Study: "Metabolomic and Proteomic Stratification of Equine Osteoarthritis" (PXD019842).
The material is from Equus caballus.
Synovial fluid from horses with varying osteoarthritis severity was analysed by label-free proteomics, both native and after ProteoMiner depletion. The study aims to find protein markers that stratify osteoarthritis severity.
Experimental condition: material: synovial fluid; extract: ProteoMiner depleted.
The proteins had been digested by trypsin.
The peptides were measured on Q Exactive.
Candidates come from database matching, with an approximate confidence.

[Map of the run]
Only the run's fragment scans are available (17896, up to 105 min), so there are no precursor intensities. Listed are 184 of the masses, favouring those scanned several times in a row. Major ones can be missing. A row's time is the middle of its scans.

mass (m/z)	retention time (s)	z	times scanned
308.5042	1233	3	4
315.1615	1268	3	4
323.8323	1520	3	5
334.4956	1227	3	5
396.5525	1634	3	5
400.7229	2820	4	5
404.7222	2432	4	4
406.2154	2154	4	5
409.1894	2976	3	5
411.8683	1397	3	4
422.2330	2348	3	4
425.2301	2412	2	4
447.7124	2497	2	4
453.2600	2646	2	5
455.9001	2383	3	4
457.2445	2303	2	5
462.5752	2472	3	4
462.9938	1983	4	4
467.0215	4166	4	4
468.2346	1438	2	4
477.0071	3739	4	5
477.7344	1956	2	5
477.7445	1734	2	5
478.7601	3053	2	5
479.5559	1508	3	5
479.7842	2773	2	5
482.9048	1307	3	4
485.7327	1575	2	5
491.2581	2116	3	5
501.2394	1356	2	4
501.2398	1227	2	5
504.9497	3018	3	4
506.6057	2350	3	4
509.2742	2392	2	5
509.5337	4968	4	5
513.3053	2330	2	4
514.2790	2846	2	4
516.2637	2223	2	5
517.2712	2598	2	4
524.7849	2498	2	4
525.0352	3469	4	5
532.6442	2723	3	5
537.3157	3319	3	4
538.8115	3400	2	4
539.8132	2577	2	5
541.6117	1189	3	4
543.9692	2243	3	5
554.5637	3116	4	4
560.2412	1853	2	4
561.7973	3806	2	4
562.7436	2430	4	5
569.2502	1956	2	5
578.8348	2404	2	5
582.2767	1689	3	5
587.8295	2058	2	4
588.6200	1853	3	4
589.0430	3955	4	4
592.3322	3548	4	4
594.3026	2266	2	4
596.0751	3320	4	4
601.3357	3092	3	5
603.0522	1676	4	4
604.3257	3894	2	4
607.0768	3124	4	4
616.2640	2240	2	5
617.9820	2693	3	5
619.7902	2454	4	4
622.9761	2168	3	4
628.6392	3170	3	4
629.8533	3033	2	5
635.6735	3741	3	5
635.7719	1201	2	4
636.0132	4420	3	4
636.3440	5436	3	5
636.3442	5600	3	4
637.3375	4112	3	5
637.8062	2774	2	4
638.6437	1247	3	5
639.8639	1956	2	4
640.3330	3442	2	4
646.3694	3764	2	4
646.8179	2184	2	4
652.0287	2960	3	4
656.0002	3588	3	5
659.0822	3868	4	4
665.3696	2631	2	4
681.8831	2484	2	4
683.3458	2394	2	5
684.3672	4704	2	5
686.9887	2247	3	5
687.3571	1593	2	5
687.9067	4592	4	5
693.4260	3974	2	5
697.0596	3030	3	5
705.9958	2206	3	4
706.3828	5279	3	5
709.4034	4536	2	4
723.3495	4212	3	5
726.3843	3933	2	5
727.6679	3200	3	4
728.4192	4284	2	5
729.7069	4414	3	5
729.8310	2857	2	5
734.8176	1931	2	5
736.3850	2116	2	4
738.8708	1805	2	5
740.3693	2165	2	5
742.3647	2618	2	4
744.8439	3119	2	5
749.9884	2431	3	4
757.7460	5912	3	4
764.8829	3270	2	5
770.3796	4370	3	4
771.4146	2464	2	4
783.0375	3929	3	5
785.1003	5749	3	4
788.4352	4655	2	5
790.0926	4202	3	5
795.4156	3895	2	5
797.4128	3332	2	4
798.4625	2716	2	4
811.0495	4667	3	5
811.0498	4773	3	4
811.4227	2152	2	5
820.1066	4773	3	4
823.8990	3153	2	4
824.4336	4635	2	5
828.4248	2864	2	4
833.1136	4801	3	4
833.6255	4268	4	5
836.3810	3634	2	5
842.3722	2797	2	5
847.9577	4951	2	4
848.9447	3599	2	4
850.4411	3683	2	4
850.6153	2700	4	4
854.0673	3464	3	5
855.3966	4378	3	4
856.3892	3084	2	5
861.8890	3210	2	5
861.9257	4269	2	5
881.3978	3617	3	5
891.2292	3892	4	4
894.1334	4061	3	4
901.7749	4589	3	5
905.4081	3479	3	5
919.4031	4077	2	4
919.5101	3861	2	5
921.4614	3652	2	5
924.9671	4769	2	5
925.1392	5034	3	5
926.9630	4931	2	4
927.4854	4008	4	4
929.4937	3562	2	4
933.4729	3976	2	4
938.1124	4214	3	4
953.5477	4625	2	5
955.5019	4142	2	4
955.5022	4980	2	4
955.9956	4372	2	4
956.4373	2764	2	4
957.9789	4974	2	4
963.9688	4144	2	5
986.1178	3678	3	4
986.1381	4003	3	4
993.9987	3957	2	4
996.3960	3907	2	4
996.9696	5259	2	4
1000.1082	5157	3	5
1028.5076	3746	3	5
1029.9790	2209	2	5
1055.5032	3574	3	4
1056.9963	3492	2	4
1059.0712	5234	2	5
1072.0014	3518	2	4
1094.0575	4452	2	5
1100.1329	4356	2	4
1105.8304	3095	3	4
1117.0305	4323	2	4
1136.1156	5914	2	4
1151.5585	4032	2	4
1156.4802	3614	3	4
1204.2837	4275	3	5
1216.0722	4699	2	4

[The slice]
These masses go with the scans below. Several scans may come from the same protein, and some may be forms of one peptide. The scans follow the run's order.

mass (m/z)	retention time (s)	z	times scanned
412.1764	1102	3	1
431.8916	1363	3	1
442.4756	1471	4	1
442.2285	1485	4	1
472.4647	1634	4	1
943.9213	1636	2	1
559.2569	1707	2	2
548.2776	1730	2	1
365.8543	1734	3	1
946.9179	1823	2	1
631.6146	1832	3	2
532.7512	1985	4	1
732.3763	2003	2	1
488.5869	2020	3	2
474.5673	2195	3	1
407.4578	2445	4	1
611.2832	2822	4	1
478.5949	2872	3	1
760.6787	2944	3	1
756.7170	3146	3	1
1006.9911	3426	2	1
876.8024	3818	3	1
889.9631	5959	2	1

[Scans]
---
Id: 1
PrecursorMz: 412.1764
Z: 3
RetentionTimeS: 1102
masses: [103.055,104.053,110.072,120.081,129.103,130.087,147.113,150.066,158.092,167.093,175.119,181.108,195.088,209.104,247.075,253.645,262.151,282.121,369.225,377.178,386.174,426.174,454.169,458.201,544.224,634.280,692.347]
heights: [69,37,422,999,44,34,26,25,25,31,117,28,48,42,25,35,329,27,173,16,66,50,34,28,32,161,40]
Shortlist:
1. FGDSGHGAEDSR, probability 0.99
Fragment assignments: 110.072 -> immonium H, 120.081 -> immonium F, 158.092 -> y1-NH3, 167.093 -> internal GH-CO, 175.119 -> y1, 195.088 -> internal GH, 262.151 -> y2, 282.121 -> internal SGH, 377.178 -> y3, 386.174 -> y7²⁺, 458.201 -> y9²⁺, 544.224 -> y11²⁺, 634.280 -> y6

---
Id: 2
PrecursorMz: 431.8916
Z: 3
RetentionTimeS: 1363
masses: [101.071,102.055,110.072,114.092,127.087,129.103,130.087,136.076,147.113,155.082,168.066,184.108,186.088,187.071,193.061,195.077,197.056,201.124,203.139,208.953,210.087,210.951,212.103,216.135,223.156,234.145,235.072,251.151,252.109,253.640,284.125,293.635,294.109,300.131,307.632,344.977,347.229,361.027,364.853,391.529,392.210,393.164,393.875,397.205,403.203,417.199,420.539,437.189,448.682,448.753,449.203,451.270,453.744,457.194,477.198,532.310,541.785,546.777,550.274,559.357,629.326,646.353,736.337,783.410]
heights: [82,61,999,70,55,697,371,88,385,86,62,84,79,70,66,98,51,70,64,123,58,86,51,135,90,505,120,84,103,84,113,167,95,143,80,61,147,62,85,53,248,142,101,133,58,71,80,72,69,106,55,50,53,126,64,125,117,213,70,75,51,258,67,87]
Shortlist:
1. NPGELHNGQISK, probability 0.99
Fragment assignments: 101.071 -> immonium Q, 102.055 -> immonium E, 110.072 -> immonium H, 127.087 -> internal PG-CO, 129.103 -> y1-H2O, 130.087 -> y1-NH3, 147.113 -> y1, 155.082 -> internal PG, 184.108 -> a2, 186.088 -> internal GQ, 187.071 -> internal GE, 195.077 -> b2-NH3, 201.124 -> internal IS, 212.103 -> b2, 216.135 -> y2-H2O, 223.156 -> internal LH-CO, 234.145 -> y2, 251.151 -> internal LH, 252.109 -> internal HN, 284.125 -> internal PGE, 300.131 -> internal NGQ, 347.229 -> y3, 392.210 -> y7²⁺, 393.875 -> y11³⁺, 437.189 -> internal HNGQ, 448.753 -> y8²⁺, 532.310 -> y5, 541.785 -> y10²⁺, 629.326 -> y6-NH3, 646.353 -> y6, 783.410 -> y7

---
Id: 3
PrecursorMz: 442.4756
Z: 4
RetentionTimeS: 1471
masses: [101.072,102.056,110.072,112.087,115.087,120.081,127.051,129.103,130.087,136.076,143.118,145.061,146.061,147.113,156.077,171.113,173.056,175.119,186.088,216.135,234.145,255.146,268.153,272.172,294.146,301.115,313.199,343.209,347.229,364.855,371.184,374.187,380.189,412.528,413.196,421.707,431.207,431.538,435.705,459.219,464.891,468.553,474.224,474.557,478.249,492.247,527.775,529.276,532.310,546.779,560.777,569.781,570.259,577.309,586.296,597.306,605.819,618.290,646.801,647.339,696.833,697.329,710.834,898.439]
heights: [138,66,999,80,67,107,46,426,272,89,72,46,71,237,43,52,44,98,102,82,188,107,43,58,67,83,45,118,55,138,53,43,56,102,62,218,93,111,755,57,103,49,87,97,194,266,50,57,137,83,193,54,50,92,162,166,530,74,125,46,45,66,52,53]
Against scan 2, this peptide measures about 473.22 Da heavier. Recurring here: that scan's y1, y2, y3 and y5.
Shortlist:
1. RC[+57.0215]RNPGELHN[+0.9840]GQISK, probability 0.99
Fragment assignments: 101.072 -> immonium Q, 102.056 -> immonium E, 110.072 -> immonium H, 112.087 -> immonium R-NH3, 129.103 -> y1-H2O, 130.087 -> y1-NH3, 145.061 -> internal N[+0.9840]G-CO, 147.113 -> y1, 173.056 -> internal N[+0.9840]G, 186.088 -> internal GQ, 216.135 -> y2-H2O, 234.145 -> y2, 294.146 -> b4²⁺, 301.115 -> internal N[+0.9840]GQ, 347.229 -> y3, 371.184 -> b6²⁺, 374.187 -> b9³⁺, 412.528 -> b10³⁺, 431.538 -> b11³⁺, 435.705 -> b7²⁺, 474.224 -> b12³⁺, 474.557 -> b12³⁺ 13C, 492.247 -> b8²⁺, 532.310 -> y5, 560.777 -> b9²⁺, 570.259 -> b4-NH3, 618.290 -> b10²⁺, 646.801 -> b11²⁺, 647.339 -> y6, 710.834 -> b12²⁺

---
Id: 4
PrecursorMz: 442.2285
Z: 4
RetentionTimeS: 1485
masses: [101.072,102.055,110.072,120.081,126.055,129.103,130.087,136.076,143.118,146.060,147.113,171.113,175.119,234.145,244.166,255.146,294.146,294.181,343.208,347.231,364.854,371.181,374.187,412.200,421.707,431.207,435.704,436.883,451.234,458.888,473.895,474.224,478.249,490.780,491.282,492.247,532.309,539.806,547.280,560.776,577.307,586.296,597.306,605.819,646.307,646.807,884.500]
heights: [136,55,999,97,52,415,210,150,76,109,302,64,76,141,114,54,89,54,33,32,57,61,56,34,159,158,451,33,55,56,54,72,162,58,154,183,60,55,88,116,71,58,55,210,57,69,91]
Relative to scan 3, the neutral mass is about 0.99 Da lighter. The peaks in common include that scan's b7²⁺, b8²⁺, b9²⁺, b9³⁺, y1, y2, y3 and y5. Moved by the same mass, divided by the ion's charge: that scan's b10³⁺ to 412.200, b11²⁺ to 646.307, b11³⁺ to 431.207, b12³⁺ to 473.895.
Shortlist:
1. RC[+57.0215]RNPGELHNGQISK, probability 0.99
Fragment assignments: 101.072 -> immonium Q, 102.055 -> immonium E, 110.072 -> immonium H, 129.103 -> y1-H2O, 130.087 -> y1-NH3, 147.113 -> y1, 234.145 -> y2, 294.146 -> b4²⁺, 347.231 -> y3, 371.181 -> b6²⁺, 374.187 -> b9³⁺, 412.200 -> b10³⁺, 431.207 -> b11³⁺, 435.704 -> b7²⁺, 473.895 -> b12³⁺, 492.247 -> b8²⁺, 532.309 -> y5, 560.776 -> b9²⁺, 646.307 -> b11²⁺, 646.807 -> b11²⁺ 13C

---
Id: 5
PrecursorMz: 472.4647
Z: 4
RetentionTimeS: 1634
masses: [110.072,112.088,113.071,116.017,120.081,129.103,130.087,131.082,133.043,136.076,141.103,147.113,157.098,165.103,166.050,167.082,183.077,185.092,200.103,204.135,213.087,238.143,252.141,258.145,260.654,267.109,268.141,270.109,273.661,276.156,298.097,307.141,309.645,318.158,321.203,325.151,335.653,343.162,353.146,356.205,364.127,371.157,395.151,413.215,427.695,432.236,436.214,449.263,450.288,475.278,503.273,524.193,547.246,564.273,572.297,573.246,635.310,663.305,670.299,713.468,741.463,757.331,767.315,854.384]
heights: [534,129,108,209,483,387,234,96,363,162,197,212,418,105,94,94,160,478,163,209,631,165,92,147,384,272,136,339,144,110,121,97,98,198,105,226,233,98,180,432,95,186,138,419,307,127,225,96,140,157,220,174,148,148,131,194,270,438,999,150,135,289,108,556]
Shortlist:
1. AQRFC[+57.0215]PDGTPSPC[+57.0215]HEK, probability 0.99
Fragment assignments: 110.072 -> immonium H, 112.088 -> immonium R-NH3, 120.081 -> immonium F, 129.103 -> y1-H2O, 130.087 -> y1-NH3, 133.043 -> immonium C(cam), 147.113 -> y1, 157.098 -> internal PS-CO, 167.082 -> internal PS-H2O, 183.077 -> b2-NH3, 185.092 -> internal PS, 200.103 -> b2, 213.087 -> internal PD, 252.141 -> b4²⁺, 258.145 -> y2-H2O, 267.109 -> internal HE, 270.109 -> internal PDG, 276.156 -> y2, 298.097 -> internal C[+57.0215]H, 335.653 -> y5²⁺, 343.162 -> internal GTPS, 356.205 -> b3, 371.157 -> internal PDGT, 395.151 -> internal PC[+57.0215]H, 413.215 -> y3, 427.695 -> y7²⁺, 432.236 -> internal QRF, 475.278 -> a4, 503.273 -> b4, 524.193 -> internal PC[+57.0215]HE, 573.246 -> y4, 635.310 -> a5, 663.305 -> b5, 670.299 -> y5, 757.331 -> y6, 854.384 -> y7

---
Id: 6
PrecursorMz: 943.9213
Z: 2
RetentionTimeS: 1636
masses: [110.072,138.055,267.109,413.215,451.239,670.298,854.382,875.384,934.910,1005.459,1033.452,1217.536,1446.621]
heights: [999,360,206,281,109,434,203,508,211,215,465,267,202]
The same neutral mass as scan 5, at another charge and at about the same time. Recurring here: scan 5's y3, y5 and y7.
Shortlist:
1. AQRFC[+57.0215]PDGTPSPC[+57.0215]HEK, probability 0.90
Fragment assignments: 110.072 -> immonium H, 267.109 -> internal HE, 413.215 -> y3, 670.298 -> y5, 854.382 -> y7, 875.384 -> b7, 934.910 -> prec-H2O²⁺, 1005.459 -> a9, 1033.452 -> b9, 1217.536 -> b11

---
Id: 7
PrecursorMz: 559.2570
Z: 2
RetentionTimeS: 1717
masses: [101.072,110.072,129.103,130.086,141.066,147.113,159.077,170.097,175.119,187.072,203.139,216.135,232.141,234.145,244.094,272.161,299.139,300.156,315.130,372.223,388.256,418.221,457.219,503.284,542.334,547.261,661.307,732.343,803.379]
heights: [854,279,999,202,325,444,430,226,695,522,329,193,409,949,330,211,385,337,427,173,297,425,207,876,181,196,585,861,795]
Shortlist:
1. ADQAANEWGR, probability 0.99
Fragment assignments: 101.072 -> immonium Q, 159.077 -> a2, 175.119 -> y1, 187.072 -> b2, 232.141 -> y2, 244.094 -> internal DQ, 315.130 -> b3, 418.221 -> y3, 457.219 -> y8-H2O²⁺, 547.261 -> y4, 661.307 -> y5, 732.343 -> y6, 803.379 -> y7

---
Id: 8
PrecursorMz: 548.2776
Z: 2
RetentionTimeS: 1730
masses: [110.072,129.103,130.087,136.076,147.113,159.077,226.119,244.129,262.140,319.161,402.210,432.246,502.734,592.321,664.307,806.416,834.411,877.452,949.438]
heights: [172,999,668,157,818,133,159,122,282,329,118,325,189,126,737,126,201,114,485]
Shortlist:
1. TGSRFDLGDK, probability 0.99
Fragment assignments: 129.103 -> y1-H2O, 130.087 -> y1-NH3, 147.113 -> y1, 159.077 -> b2, 244.129 -> y2-H2O, 262.140 -> y2, 319.161 -> y3, 402.210 -> b4, 432.246 -> y4, 664.307 -> b6, 806.416 -> a8, 834.411 -> b8, 949.438 -> b9

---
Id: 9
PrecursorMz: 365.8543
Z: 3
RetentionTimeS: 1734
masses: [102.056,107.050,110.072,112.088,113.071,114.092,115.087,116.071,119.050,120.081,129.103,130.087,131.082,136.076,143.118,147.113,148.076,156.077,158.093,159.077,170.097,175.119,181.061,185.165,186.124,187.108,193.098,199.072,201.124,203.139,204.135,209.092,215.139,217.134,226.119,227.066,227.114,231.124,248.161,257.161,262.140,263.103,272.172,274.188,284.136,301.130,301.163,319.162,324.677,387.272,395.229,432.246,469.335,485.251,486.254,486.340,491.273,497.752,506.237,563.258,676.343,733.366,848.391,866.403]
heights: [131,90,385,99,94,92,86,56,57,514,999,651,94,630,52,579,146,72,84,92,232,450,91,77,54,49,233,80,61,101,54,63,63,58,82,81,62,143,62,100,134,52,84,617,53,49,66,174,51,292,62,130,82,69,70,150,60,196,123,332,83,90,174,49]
The same neutral mass as scan 8, in a different charge state and at about the same time. Shared peaks include scan 8's b2, y1, y2, y3 and y4.
Shortlist:
1. TGSRFDLGDK, probability 0.99
Fragment assignments: 112.088 -> immonium R-NH3, 120.081 -> immonium F, 129.103 -> y1-H2O, 130.087 -> y1-NH3, 131.082 -> a2, 147.113 -> y1, 159.077 -> b2, 193.098 -> b4-NH3²⁺, 262.140 -> y2, 301.163 -> internal GSR, 319.162 -> y3, 432.246 -> y4, 497.752 -> y9²⁺, 506.237 -> internal SRFD

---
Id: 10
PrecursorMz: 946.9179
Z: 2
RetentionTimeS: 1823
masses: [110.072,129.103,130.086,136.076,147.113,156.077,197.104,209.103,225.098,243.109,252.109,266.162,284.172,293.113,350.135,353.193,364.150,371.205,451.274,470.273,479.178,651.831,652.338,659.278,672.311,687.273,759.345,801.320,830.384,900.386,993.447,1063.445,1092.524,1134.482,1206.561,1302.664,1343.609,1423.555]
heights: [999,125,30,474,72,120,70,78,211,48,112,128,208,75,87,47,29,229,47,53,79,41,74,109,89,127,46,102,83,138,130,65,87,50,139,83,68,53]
Shortlist:
1. ADYEAHNVYAC[+57.0215]EVSHK, probability 0.99
Fragment assignments: 110.072 -> immonium H, 129.103 -> y1-H2O, 130.086 -> y1-NH3, 136.076 -> immonium Y, 147.113 -> y1, 197.104 -> internal SH-CO, 209.103 -> internal AH, 225.098 -> internal SH, 252.109 -> internal HN, 266.162 -> y2-H2O, 284.172 -> y2, 293.113 -> internal YE, 350.135 -> b3, 353.193 -> y3-H2O, 364.150 -> internal YEA, 371.205 -> y3, 470.273 -> y4, 479.178 -> b4, 659.278 -> a6, 672.311 -> y11²⁺, 687.273 -> b6, 759.345 -> y6, 801.320 -> b7, 830.384 -> y7, 900.386 -> b8, 993.447 -> y8, 1063.445 -> b9, 1092.524 -> y9, 1134.482 -> b10, 1206.561 -> y10, 1343.609 -> y11, 1423.555 -> b12

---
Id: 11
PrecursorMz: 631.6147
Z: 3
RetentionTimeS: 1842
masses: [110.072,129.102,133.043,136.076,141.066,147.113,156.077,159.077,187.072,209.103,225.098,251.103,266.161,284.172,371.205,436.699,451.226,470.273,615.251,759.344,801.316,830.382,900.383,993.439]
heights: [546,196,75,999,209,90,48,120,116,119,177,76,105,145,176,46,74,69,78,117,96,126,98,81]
Same neutral mass as scan 10, at another charge and at about the same time. The peaks in common include scan 10's b8, y1, y2, y3, y4, y6, y7 and y8.
Shortlist:
1. ADYEAHNVYAC[+57.0215]EVSHK, probability 0.99
Fragment assignments: 110.072 -> immonium H, 129.102 -> y1-H2O, 133.043 -> immonium C(cam), 136.076 -> immonium Y, 147.113 -> y1, 159.077 -> a2, 187.072 -> b2, 209.103 -> internal AH, 225.098 -> internal SH, 266.161 -> y2-H2O, 284.172 -> y2, 371.205 -> y3, 470.273 -> y4, 759.344 -> y6, 801.316 -> b7, 830.382 -> y7, 900.383 -> b8, 993.439 -> y8

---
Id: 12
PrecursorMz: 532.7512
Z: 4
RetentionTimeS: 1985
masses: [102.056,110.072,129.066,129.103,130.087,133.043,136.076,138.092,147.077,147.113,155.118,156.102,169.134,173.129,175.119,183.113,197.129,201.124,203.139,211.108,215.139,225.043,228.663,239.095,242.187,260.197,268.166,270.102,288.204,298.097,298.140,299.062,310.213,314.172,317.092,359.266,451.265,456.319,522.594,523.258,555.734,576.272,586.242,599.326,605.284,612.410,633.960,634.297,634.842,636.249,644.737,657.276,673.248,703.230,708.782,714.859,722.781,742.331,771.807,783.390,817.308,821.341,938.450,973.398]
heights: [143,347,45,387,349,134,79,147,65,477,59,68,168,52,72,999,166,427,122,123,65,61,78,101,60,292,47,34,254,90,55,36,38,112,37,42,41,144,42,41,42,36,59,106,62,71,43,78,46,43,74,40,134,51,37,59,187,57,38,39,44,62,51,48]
Shortlist:
1. EVSSC[+57.0215]HC[+57.0215]APC[+57.0215]RGN[+0.9840]GVPVLK, probability 0.90
Fragment assignments: 102.056 -> a1, 110.072 -> immonium H, 129.103 -> y1-H2O, 130.087 -> y1-NH3, 133.043 -> immonium C(cam), 147.113 -> y1, 201.124 -> a2, 211.108 -> b2-H2O, 228.663 -> y4²⁺, 242.187 -> y2-H2O, 260.197 -> y2, 298.140 -> b3-H2O, 310.213 -> internal PVL, 359.266 -> y3, 456.319 -> y4, 522.594 -> y14³⁺, 586.242 -> internal PC[+57.0215]RGN[+0.9840], 599.326 -> y11²⁺, 612.410 -> y6, 633.960 -> y17³⁺, 634.297 -> y17³⁺ 13C, 634.842 -> y12²⁺, 714.859 -> y13²⁺, 783.390 -> y14²⁺

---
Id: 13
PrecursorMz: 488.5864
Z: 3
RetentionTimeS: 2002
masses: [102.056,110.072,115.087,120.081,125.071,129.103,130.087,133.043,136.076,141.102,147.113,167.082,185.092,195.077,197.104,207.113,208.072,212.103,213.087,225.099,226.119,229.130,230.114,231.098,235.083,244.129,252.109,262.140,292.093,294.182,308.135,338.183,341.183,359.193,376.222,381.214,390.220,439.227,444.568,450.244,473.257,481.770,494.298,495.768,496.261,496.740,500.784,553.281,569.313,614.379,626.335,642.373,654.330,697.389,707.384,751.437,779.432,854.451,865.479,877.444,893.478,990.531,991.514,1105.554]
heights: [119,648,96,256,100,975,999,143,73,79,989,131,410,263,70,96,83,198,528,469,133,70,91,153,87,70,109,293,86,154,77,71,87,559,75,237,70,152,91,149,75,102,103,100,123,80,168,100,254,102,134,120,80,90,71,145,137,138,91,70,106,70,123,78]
Shortlist:
1. DPNHFRPAGLPDK, probability 0.99
Fragment assignments: 110.072 -> immonium H, 120.081 -> immonium F, 129.103 -> y1-H2O, 130.087 -> y1-NH3, 147.113 -> y1, 185.092 -> a2, 195.077 -> b2-H2O, 212.103 -> internal PN, 213.087 -> b2, 226.119 -> internal PAG, 244.129 -> y2-H2O, 252.109 -> internal NH, 262.140 -> y2, 341.183 -> y3-H2O, 359.193 -> y3, 450.244 -> y12³⁺, 496.740 -> b9²⁺, 500.784 -> y9²⁺, 553.281 -> b10²⁺, 569.313 -> y10²⁺, 626.335 -> y11²⁺, 697.389 -> y7, 1105.554 -> b10
Probably mixed in: ISHTQEDC[+57.0215]LSFK (3+), giving 294.182 -> y2, 338.183 -> b3, 381.214 -> y3, 439.227 -> b4, 494.298 -> y4, 654.330 -> y5

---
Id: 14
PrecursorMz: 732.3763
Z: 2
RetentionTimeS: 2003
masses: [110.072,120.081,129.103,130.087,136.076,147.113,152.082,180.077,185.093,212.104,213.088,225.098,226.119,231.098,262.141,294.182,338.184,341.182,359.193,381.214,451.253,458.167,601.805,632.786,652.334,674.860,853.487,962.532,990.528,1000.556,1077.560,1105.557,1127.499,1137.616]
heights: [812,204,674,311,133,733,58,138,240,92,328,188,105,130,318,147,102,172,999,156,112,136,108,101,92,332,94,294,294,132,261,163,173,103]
Same neutral mass as scan 13, in a different charge state and at about the same time. Recurring here: scan 13's b2, b10, y1, y2 and y3.
Shortlist:
1. DPNHFRPAGLPDK, probability 0.99
Fragment assignments: 110.072 -> immonium H, 120.081 -> immonium F, 129.103 -> y1-H2O, 130.087 -> y1-NH3, 147.113 -> y1, 185.093 -> a2, 212.104 -> internal PN, 213.088 -> b2, 226.119 -> internal PAG, 262.141 -> y2, 341.182 -> y3-H2O, 359.193 -> y3, 601.805 -> b11²⁺, 652.334 -> internal PNHFR, 674.860 -> y12²⁺, 853.487 -> y8, 1000.556 -> y9, 1077.560 -> a10, 1105.557 -> b10, 1137.616 -> y10

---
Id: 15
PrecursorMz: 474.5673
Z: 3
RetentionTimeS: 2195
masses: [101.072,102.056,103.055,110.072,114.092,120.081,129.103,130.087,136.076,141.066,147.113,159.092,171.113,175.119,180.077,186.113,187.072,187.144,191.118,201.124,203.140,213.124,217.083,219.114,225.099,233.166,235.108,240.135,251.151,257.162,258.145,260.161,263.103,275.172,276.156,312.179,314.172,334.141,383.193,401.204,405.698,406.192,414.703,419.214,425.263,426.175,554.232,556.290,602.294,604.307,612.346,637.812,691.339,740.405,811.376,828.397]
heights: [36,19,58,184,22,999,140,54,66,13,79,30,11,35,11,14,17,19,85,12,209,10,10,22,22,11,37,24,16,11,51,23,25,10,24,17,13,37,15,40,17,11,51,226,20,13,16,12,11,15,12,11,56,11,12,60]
Shortlist: unknown

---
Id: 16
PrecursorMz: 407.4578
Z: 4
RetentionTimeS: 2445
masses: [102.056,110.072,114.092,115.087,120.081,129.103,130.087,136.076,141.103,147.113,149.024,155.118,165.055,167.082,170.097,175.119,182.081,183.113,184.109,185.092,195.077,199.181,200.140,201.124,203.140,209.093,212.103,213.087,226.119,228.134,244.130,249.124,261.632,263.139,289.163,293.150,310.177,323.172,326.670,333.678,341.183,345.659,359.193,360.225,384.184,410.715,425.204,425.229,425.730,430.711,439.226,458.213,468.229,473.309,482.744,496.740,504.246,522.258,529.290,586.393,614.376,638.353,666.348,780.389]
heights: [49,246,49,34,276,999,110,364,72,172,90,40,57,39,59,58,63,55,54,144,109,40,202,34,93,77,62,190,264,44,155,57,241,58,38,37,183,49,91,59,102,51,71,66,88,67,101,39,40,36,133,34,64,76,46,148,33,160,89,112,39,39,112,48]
Against scan 14, the neutral mass is about 163.06 Da heavier. Shared peaks include scan 14's b2. Shifted by that mass: scan 14's y1 to 310.177 (y2 here), y2 to 425.204 (y3 here), y3 to 522.258 (y4 here).
Shortlist:
1. DPNHFRPAGLPDKY, probability 0.99
Fragment assignments: 110.072 -> immonium H, 120.081 -> immonium F, 136.076 -> immonium Y, 182.081 -> y1, 185.092 -> a2, 195.077 -> b2-H2O, 213.087 -> b2, 226.119 -> internal PAG, 261.632 -> y4²⁺, 293.150 -> y2-NH3, 310.177 -> y2, 341.183 -> internal PDK, 384.184 -> b6²⁺, 425.204 -> y3, 468.229 -> b8²⁺, 496.740 -> b9²⁺, 504.246 -> y4-H2O, 522.258 -> y4

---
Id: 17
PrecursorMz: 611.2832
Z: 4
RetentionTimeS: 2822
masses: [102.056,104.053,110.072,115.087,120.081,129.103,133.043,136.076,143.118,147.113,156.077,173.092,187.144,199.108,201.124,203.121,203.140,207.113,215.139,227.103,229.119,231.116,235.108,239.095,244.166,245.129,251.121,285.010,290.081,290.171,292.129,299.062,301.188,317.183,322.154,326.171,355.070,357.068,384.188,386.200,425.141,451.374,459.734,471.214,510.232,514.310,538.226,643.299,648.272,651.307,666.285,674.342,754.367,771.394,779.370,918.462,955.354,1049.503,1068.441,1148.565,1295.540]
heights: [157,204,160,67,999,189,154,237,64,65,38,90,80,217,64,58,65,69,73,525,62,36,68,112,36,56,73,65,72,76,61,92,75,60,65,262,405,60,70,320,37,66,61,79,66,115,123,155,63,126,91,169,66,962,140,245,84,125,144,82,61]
Shortlist:
1. LGDDHLQC[+57.0215]EPEVMFPC[+57.0215]GRPGK, probability 0.99
Fragment assignments: 102.056 -> immonium E, 104.053 -> immonium M, 110.072 -> immonium H, 120.081 -> immonium F, 129.103 -> y1-H2O, 133.043 -> immonium C(cam), 143.118 -> a2, 147.113 -> y1, 199.108 -> internal EP-CO, 201.124 -> internal EV-CO, 203.121 -> internal VM-CO, 227.103 -> internal EP, 229.119 -> internal EV, 231.116 -> internal VM, 245.129 -> internal FP, 290.081 -> internal C[+57.0215]E, 301.188 -> y3, 326.171 -> internal PEV, 386.200 -> y7²⁺, 425.141 -> internal GDDH, 459.734 -> y8²⁺, 471.214 -> internal PC[+57.0215]GR, 510.232 -> a5, 514.310 -> y5, 538.226 -> b5, 651.307 -> b6, 674.342 -> y6, 754.367 -> y7-NH3, 771.394 -> y7, 779.370 -> b7, 918.462 -> y8, 1049.503 -> y9, 1068.441 -> b9, 1148.565 -> y10

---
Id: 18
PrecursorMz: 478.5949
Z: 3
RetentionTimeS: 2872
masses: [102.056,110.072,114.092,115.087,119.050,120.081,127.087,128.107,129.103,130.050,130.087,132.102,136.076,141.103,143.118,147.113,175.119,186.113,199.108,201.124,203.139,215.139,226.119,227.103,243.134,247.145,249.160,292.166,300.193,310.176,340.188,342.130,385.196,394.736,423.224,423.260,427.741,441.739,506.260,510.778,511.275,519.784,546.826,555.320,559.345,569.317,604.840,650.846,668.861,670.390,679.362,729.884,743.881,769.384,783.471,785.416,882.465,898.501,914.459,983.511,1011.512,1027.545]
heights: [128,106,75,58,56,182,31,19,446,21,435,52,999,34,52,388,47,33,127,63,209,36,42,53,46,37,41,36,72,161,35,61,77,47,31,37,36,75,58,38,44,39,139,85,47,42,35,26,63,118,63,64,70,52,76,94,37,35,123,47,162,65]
Shortlist:
1. PEDVRTALELYK, probability 0.99
Fragment assignments: 102.056 -> immonium E, 129.103 -> y1-H2O, 130.087 -> y1-NH3, 136.076 -> immonium Y, 147.113 -> y1, 199.108 -> a2, 215.139 -> internal LE-CO, 227.103 -> b2, 243.134 -> internal LE, 292.166 -> y2-H2O, 310.176 -> y2, 342.130 -> b3, 385.196 -> b7²⁺, 423.260 -> y3, 441.739 -> b8²⁺, 506.260 -> b9²⁺, 546.826 -> y9²⁺, 668.861 -> y11²⁺, 769.384 -> b7, 882.465 -> b8, 983.511 -> a9, 1011.512 -> b9

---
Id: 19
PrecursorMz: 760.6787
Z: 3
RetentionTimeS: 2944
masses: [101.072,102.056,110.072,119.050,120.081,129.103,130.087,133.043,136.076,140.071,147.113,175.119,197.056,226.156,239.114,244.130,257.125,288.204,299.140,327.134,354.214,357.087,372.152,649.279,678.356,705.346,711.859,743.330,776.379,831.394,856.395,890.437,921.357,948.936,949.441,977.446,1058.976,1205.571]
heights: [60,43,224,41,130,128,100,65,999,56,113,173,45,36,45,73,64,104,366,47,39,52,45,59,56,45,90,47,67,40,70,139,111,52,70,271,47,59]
Shortlist:
1. YYGGQC[+57.0215]ETVYNGEWRELR, probability 0.90
Fragment assignments: 101.072 -> immonium Q, 102.056 -> immonium E, 133.043 -> immonium C(cam), 136.076 -> immonium Y, 175.119 -> y1, 288.204 -> y2, 299.140 -> a2, 327.134 -> b2, 711.859 -> y11²⁺, 776.379 -> y12²⁺, 856.395 -> y13²⁺, 948.936 -> y15²⁺, 949.441 -> y15²⁺ 13C, 977.446 -> y16²⁺, 1058.976 -> y17²⁺, 1205.571 -> y9-NH3

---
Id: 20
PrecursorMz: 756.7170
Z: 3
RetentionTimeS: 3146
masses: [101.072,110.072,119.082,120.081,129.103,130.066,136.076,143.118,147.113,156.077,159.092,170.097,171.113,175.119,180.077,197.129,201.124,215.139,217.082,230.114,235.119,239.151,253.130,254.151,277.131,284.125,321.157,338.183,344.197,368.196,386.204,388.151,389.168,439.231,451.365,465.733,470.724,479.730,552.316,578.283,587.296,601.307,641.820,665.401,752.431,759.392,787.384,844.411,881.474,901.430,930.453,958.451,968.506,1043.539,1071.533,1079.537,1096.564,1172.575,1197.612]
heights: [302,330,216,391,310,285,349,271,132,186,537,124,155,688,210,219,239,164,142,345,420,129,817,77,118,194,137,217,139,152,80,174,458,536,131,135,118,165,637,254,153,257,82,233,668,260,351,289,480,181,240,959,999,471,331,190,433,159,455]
Shortlist:
1. VRGGSSGWGGGLTQSESIITYR, probability 0.99
Fragment assignments: 101.072 -> immonium Q, 136.076 -> immonium Y, 143.118 -> internal GL-CO, 159.092 -> immonium W, 171.113 -> internal GL, 175.119 -> y1, 197.129 -> internal LT-H2O, 201.124 -> internal SI, 215.139 -> internal LT, 217.082 -> internal SE, 230.114 -> internal TQ, 239.151 -> b2-NH3, 321.157 -> y2-NH3, 338.183 -> y2, 439.231 -> y3, 470.724 -> b11-H2O²⁺, 479.730 -> b11²⁺, 552.316 -> y4, 578.283 -> b13-NH3²⁺, 601.307 -> b7, 641.820 -> b14-H2O²⁺, 665.401 -> y5, 752.431 -> y6, 759.392 -> a8, 787.384 -> b8, 844.411 -> b9, 881.474 -> y7, 901.430 -> b10, 930.453 -> a11, 958.451 -> b11, 968.506 -> y8, 1043.539 -> a12, 1071.533 -> b12, 1079.537 -> y9-NH3, 1096.564 -> y9, 1172.575 -> b13, 1197.612 -> y10

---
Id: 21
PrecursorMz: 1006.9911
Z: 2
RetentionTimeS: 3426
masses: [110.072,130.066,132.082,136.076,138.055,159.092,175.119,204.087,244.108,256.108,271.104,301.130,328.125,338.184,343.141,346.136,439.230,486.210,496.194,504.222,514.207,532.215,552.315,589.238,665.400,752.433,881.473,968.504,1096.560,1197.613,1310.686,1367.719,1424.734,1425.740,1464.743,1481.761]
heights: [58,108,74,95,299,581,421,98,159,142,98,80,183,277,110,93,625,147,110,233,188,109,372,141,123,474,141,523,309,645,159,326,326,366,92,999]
Compared with scan 20, the neutral mass is about 255.16 Da lighter. Shared peaks include that scan's y3, y4, y5, y6, y7, y8, y9 and y10. Moved by the same mass: that scan's b8 to 532.215 (b6 here), b9 to 589.238 (b7 here).
Shortlist:
1. GGSSGWGGGLTQSESIITYR, probability 0.99
Fragment assignments: 136.076 -> immonium Y, 159.092 -> immonium W, 175.119 -> y1, 244.108 -> internal GW, 271.104 -> b4-H2O, 301.130 -> internal GWG, 328.125 -> b5-H2O, 338.184 -> y2, 346.136 -> b5, 439.230 -> y3, 504.222 -> a6, 514.207 -> b6-H2O, 532.215 -> b6, 552.315 -> y4, 589.238 -> b7, 665.400 -> y5, 752.433 -> y6, 881.473 -> y7, 968.504 -> y8, 1096.560 -> y9, 1197.613 -> y10, 1310.686 -> y11, 1367.719 -> y12, 1424.734 -> y13, 1425.740 -> y13 13C, 1464.743 -> y14-NH3, 1481.761 -> y14

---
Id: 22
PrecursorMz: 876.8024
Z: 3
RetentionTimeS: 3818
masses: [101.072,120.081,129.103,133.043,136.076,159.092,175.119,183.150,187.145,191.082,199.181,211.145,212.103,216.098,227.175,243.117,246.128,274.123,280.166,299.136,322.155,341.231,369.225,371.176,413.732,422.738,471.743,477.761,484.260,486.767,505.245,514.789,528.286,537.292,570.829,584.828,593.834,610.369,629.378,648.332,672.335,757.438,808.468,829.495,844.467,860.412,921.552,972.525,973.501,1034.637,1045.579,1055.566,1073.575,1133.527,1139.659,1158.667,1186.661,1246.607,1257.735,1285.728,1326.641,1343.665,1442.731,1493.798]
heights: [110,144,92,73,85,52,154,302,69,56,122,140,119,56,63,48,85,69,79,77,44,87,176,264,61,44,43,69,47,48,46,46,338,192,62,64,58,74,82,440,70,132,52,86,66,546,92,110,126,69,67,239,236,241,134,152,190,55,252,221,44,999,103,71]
Shortlist:
1. LARPATFSQTIVPIC[+57.0215]LPDSGLSER, probability 0.99
Fragment assignments: 101.072 -> immonium Q, 120.081 -> immonium F, 133.043 -> immonium C(cam), 175.119 -> y1, 183.150 -> internal PI-CO, 211.145 -> internal PI, 216.098 -> internal SQ, 246.128 -> internal IC[+57.0215]-CO, 274.123 -> internal IC[+57.0215], 341.231 -> b3, 371.176 -> internal PIC[+57.0215], 413.732 -> b8-H2O²⁺, 422.738 -> b8²⁺, 477.761 -> b9-H2O²⁺, 484.260 -> internal PIC[+57.0215]L, 486.767 -> b9²⁺, 528.286 -> b10-H2O²⁺, 537.292 -> b10²⁺, 584.828 -> b11-H2O²⁺, 593.834 -> b11²⁺, 610.369 -> b6, 648.332 -> y6, 672.335 -> y12²⁺, 757.438 -> b7, 844.467 -> b8, 860.412 -> y8, 972.525 -> b9, 973.501 -> y9, 1045.579 -> a10, 1055.566 -> b10-H2O, 1073.575 -> b10, 1133.527 -> y10, 1158.667 -> a11, 1186.661 -> b11, 1246.607 -> y11, 1257.735 -> a12, 1285.728 -> b12, 1326.641 -> y12-NH3, 1343.665 -> y12, 1442.731 -> y13

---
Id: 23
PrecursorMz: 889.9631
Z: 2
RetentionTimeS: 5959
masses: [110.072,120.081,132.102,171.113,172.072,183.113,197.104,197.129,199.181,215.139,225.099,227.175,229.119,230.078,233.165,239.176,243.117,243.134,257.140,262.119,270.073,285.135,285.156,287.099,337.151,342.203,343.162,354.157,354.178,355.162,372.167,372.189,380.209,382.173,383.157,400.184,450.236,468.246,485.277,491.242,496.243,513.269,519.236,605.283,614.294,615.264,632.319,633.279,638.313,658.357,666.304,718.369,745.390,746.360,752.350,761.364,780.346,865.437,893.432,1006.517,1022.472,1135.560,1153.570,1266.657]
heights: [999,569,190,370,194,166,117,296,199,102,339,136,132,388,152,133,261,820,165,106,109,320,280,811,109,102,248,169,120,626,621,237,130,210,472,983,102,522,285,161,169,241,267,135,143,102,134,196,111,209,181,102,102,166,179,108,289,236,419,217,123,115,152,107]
Shortlist:
1. IGNDLLNFFSHFIEL, probability 0.99
Fragment assignments: 110.072 -> immonium H, 120.081 -> immonium F, 132.102 -> y1, 171.113 -> b2, 243.134 -> y2-H2O, 285.156 -> b3, 287.099 -> internal GND, 342.203 -> internal DLL, 343.162 -> internal NDL, 354.157 -> internal FSH-H2O, 372.167 -> internal FSH, 372.189 -> a4, 382.173 -> b4-H2O, 383.157 -> b4-NH3, 400.184 -> b4, 496.243 -> b5-NH3, 513.269 -> b5, 519.236 -> internal FFSH, 658.357 -> y5, 745.390 -> y6, 1135.560 -> y9-H2O, 1153.570 -> y9, 1266.657 -> y10

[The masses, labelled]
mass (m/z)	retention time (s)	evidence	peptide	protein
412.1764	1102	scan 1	FGDSGHGAEDSR	Serum amyloid A protein (F6ZPQ6)
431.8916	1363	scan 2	NPGELHNGQISK	C4BPA
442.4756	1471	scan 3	RC[+57.0215]RNPGELHN[+0.9840]GQISK	C4BPA
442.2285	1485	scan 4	RC[+57.0215]RNPGELHNGQISK	C4BPA
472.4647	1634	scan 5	AQRFC[+57.0215]PDGTPSPC[+57.0215]HEK	COMP
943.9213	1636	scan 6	AQRFC[+57.0215]PDGTPSPC[+57.0215]HEK	COMP
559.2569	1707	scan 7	ADQAANEWGR	Serum amyloid A protein (F6ZPQ6)
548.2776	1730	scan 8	TGSRFDLGDK	C3/C5 convertase (A0A3Q2HC43)
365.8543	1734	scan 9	TGSRFDLGDK	C3/C5 convertase (A0A3Q2HC43)
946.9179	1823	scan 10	ADYEAHNVYAC[+57.0215]EVSHK	Ig-like domain-containing protein (A0A3Q2LJM7)
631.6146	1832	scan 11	ADYEAHNVYAC[+57.0215]EVSHK	Ig-like domain-containing protein (A0A3Q2LJM7)
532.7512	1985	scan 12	EVSSC[+57.0215]HC[+57.0215]APC[+57.0215]RGN[+0.9840]GVPVLK	C8B
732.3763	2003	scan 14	DPNHFRPAGLPDK	Serum amyloid A protein (F6ZPQ6)
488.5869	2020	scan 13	DPNHFRPAGLPDK	Serum amyloid A protein (F6ZPQ6)
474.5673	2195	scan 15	unlabelled	-
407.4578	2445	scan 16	DPNHFRPAGLPDKY	Serum amyloid A protein (F6ZPQ6)
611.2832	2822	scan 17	LGDDHLQC[+57.0215]EPEVMFPC[+57.0215]GRPGK	PROC
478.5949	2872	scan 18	PEDVRTALELYK	C4BPA
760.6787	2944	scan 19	YYGGQC[+57.0215]ETVYNGEWRELR	C8A
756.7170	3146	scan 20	VRGGSSGWGGGLTQSESIITYR	C8A
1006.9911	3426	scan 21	GGSSGWGGGLTQSESIITYR	C8A
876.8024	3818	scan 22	LARPATFSQTIVPIC[+57.0215]LPDSGLSER	PROC
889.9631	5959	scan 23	IGNDLLNFFSHFIEL	APOA2

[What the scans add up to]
- Scans 1, 7, 13, 14 and 16: 4 peptides of Serum amyloid A protein (LOC102150143, F6ZPQ6). These scans cover residues 90-111 and 115-128 of its 128 residues.
- Scans 2, 3, 4 and 18: 3 peptides of Complement component 4 binding protein alpha (C4BPA, A0A3Q2HVB6). These scans cover residues 230-244 and 679-690 of its 714 residues.
- Scans 17 and 22: 2 peptides of Vitamin K-dependent protein C (PROC, A0A3Q2HDL4). These scans cover residues 190-210 and 326-349 of its 478 residues.
- Scans 19, 20 and 21: 3 peptides of Complement C8 alpha chain (C8A, A0A5F5PQS3). These scans cover residues 175-192 and 428-449 of its 589 residues.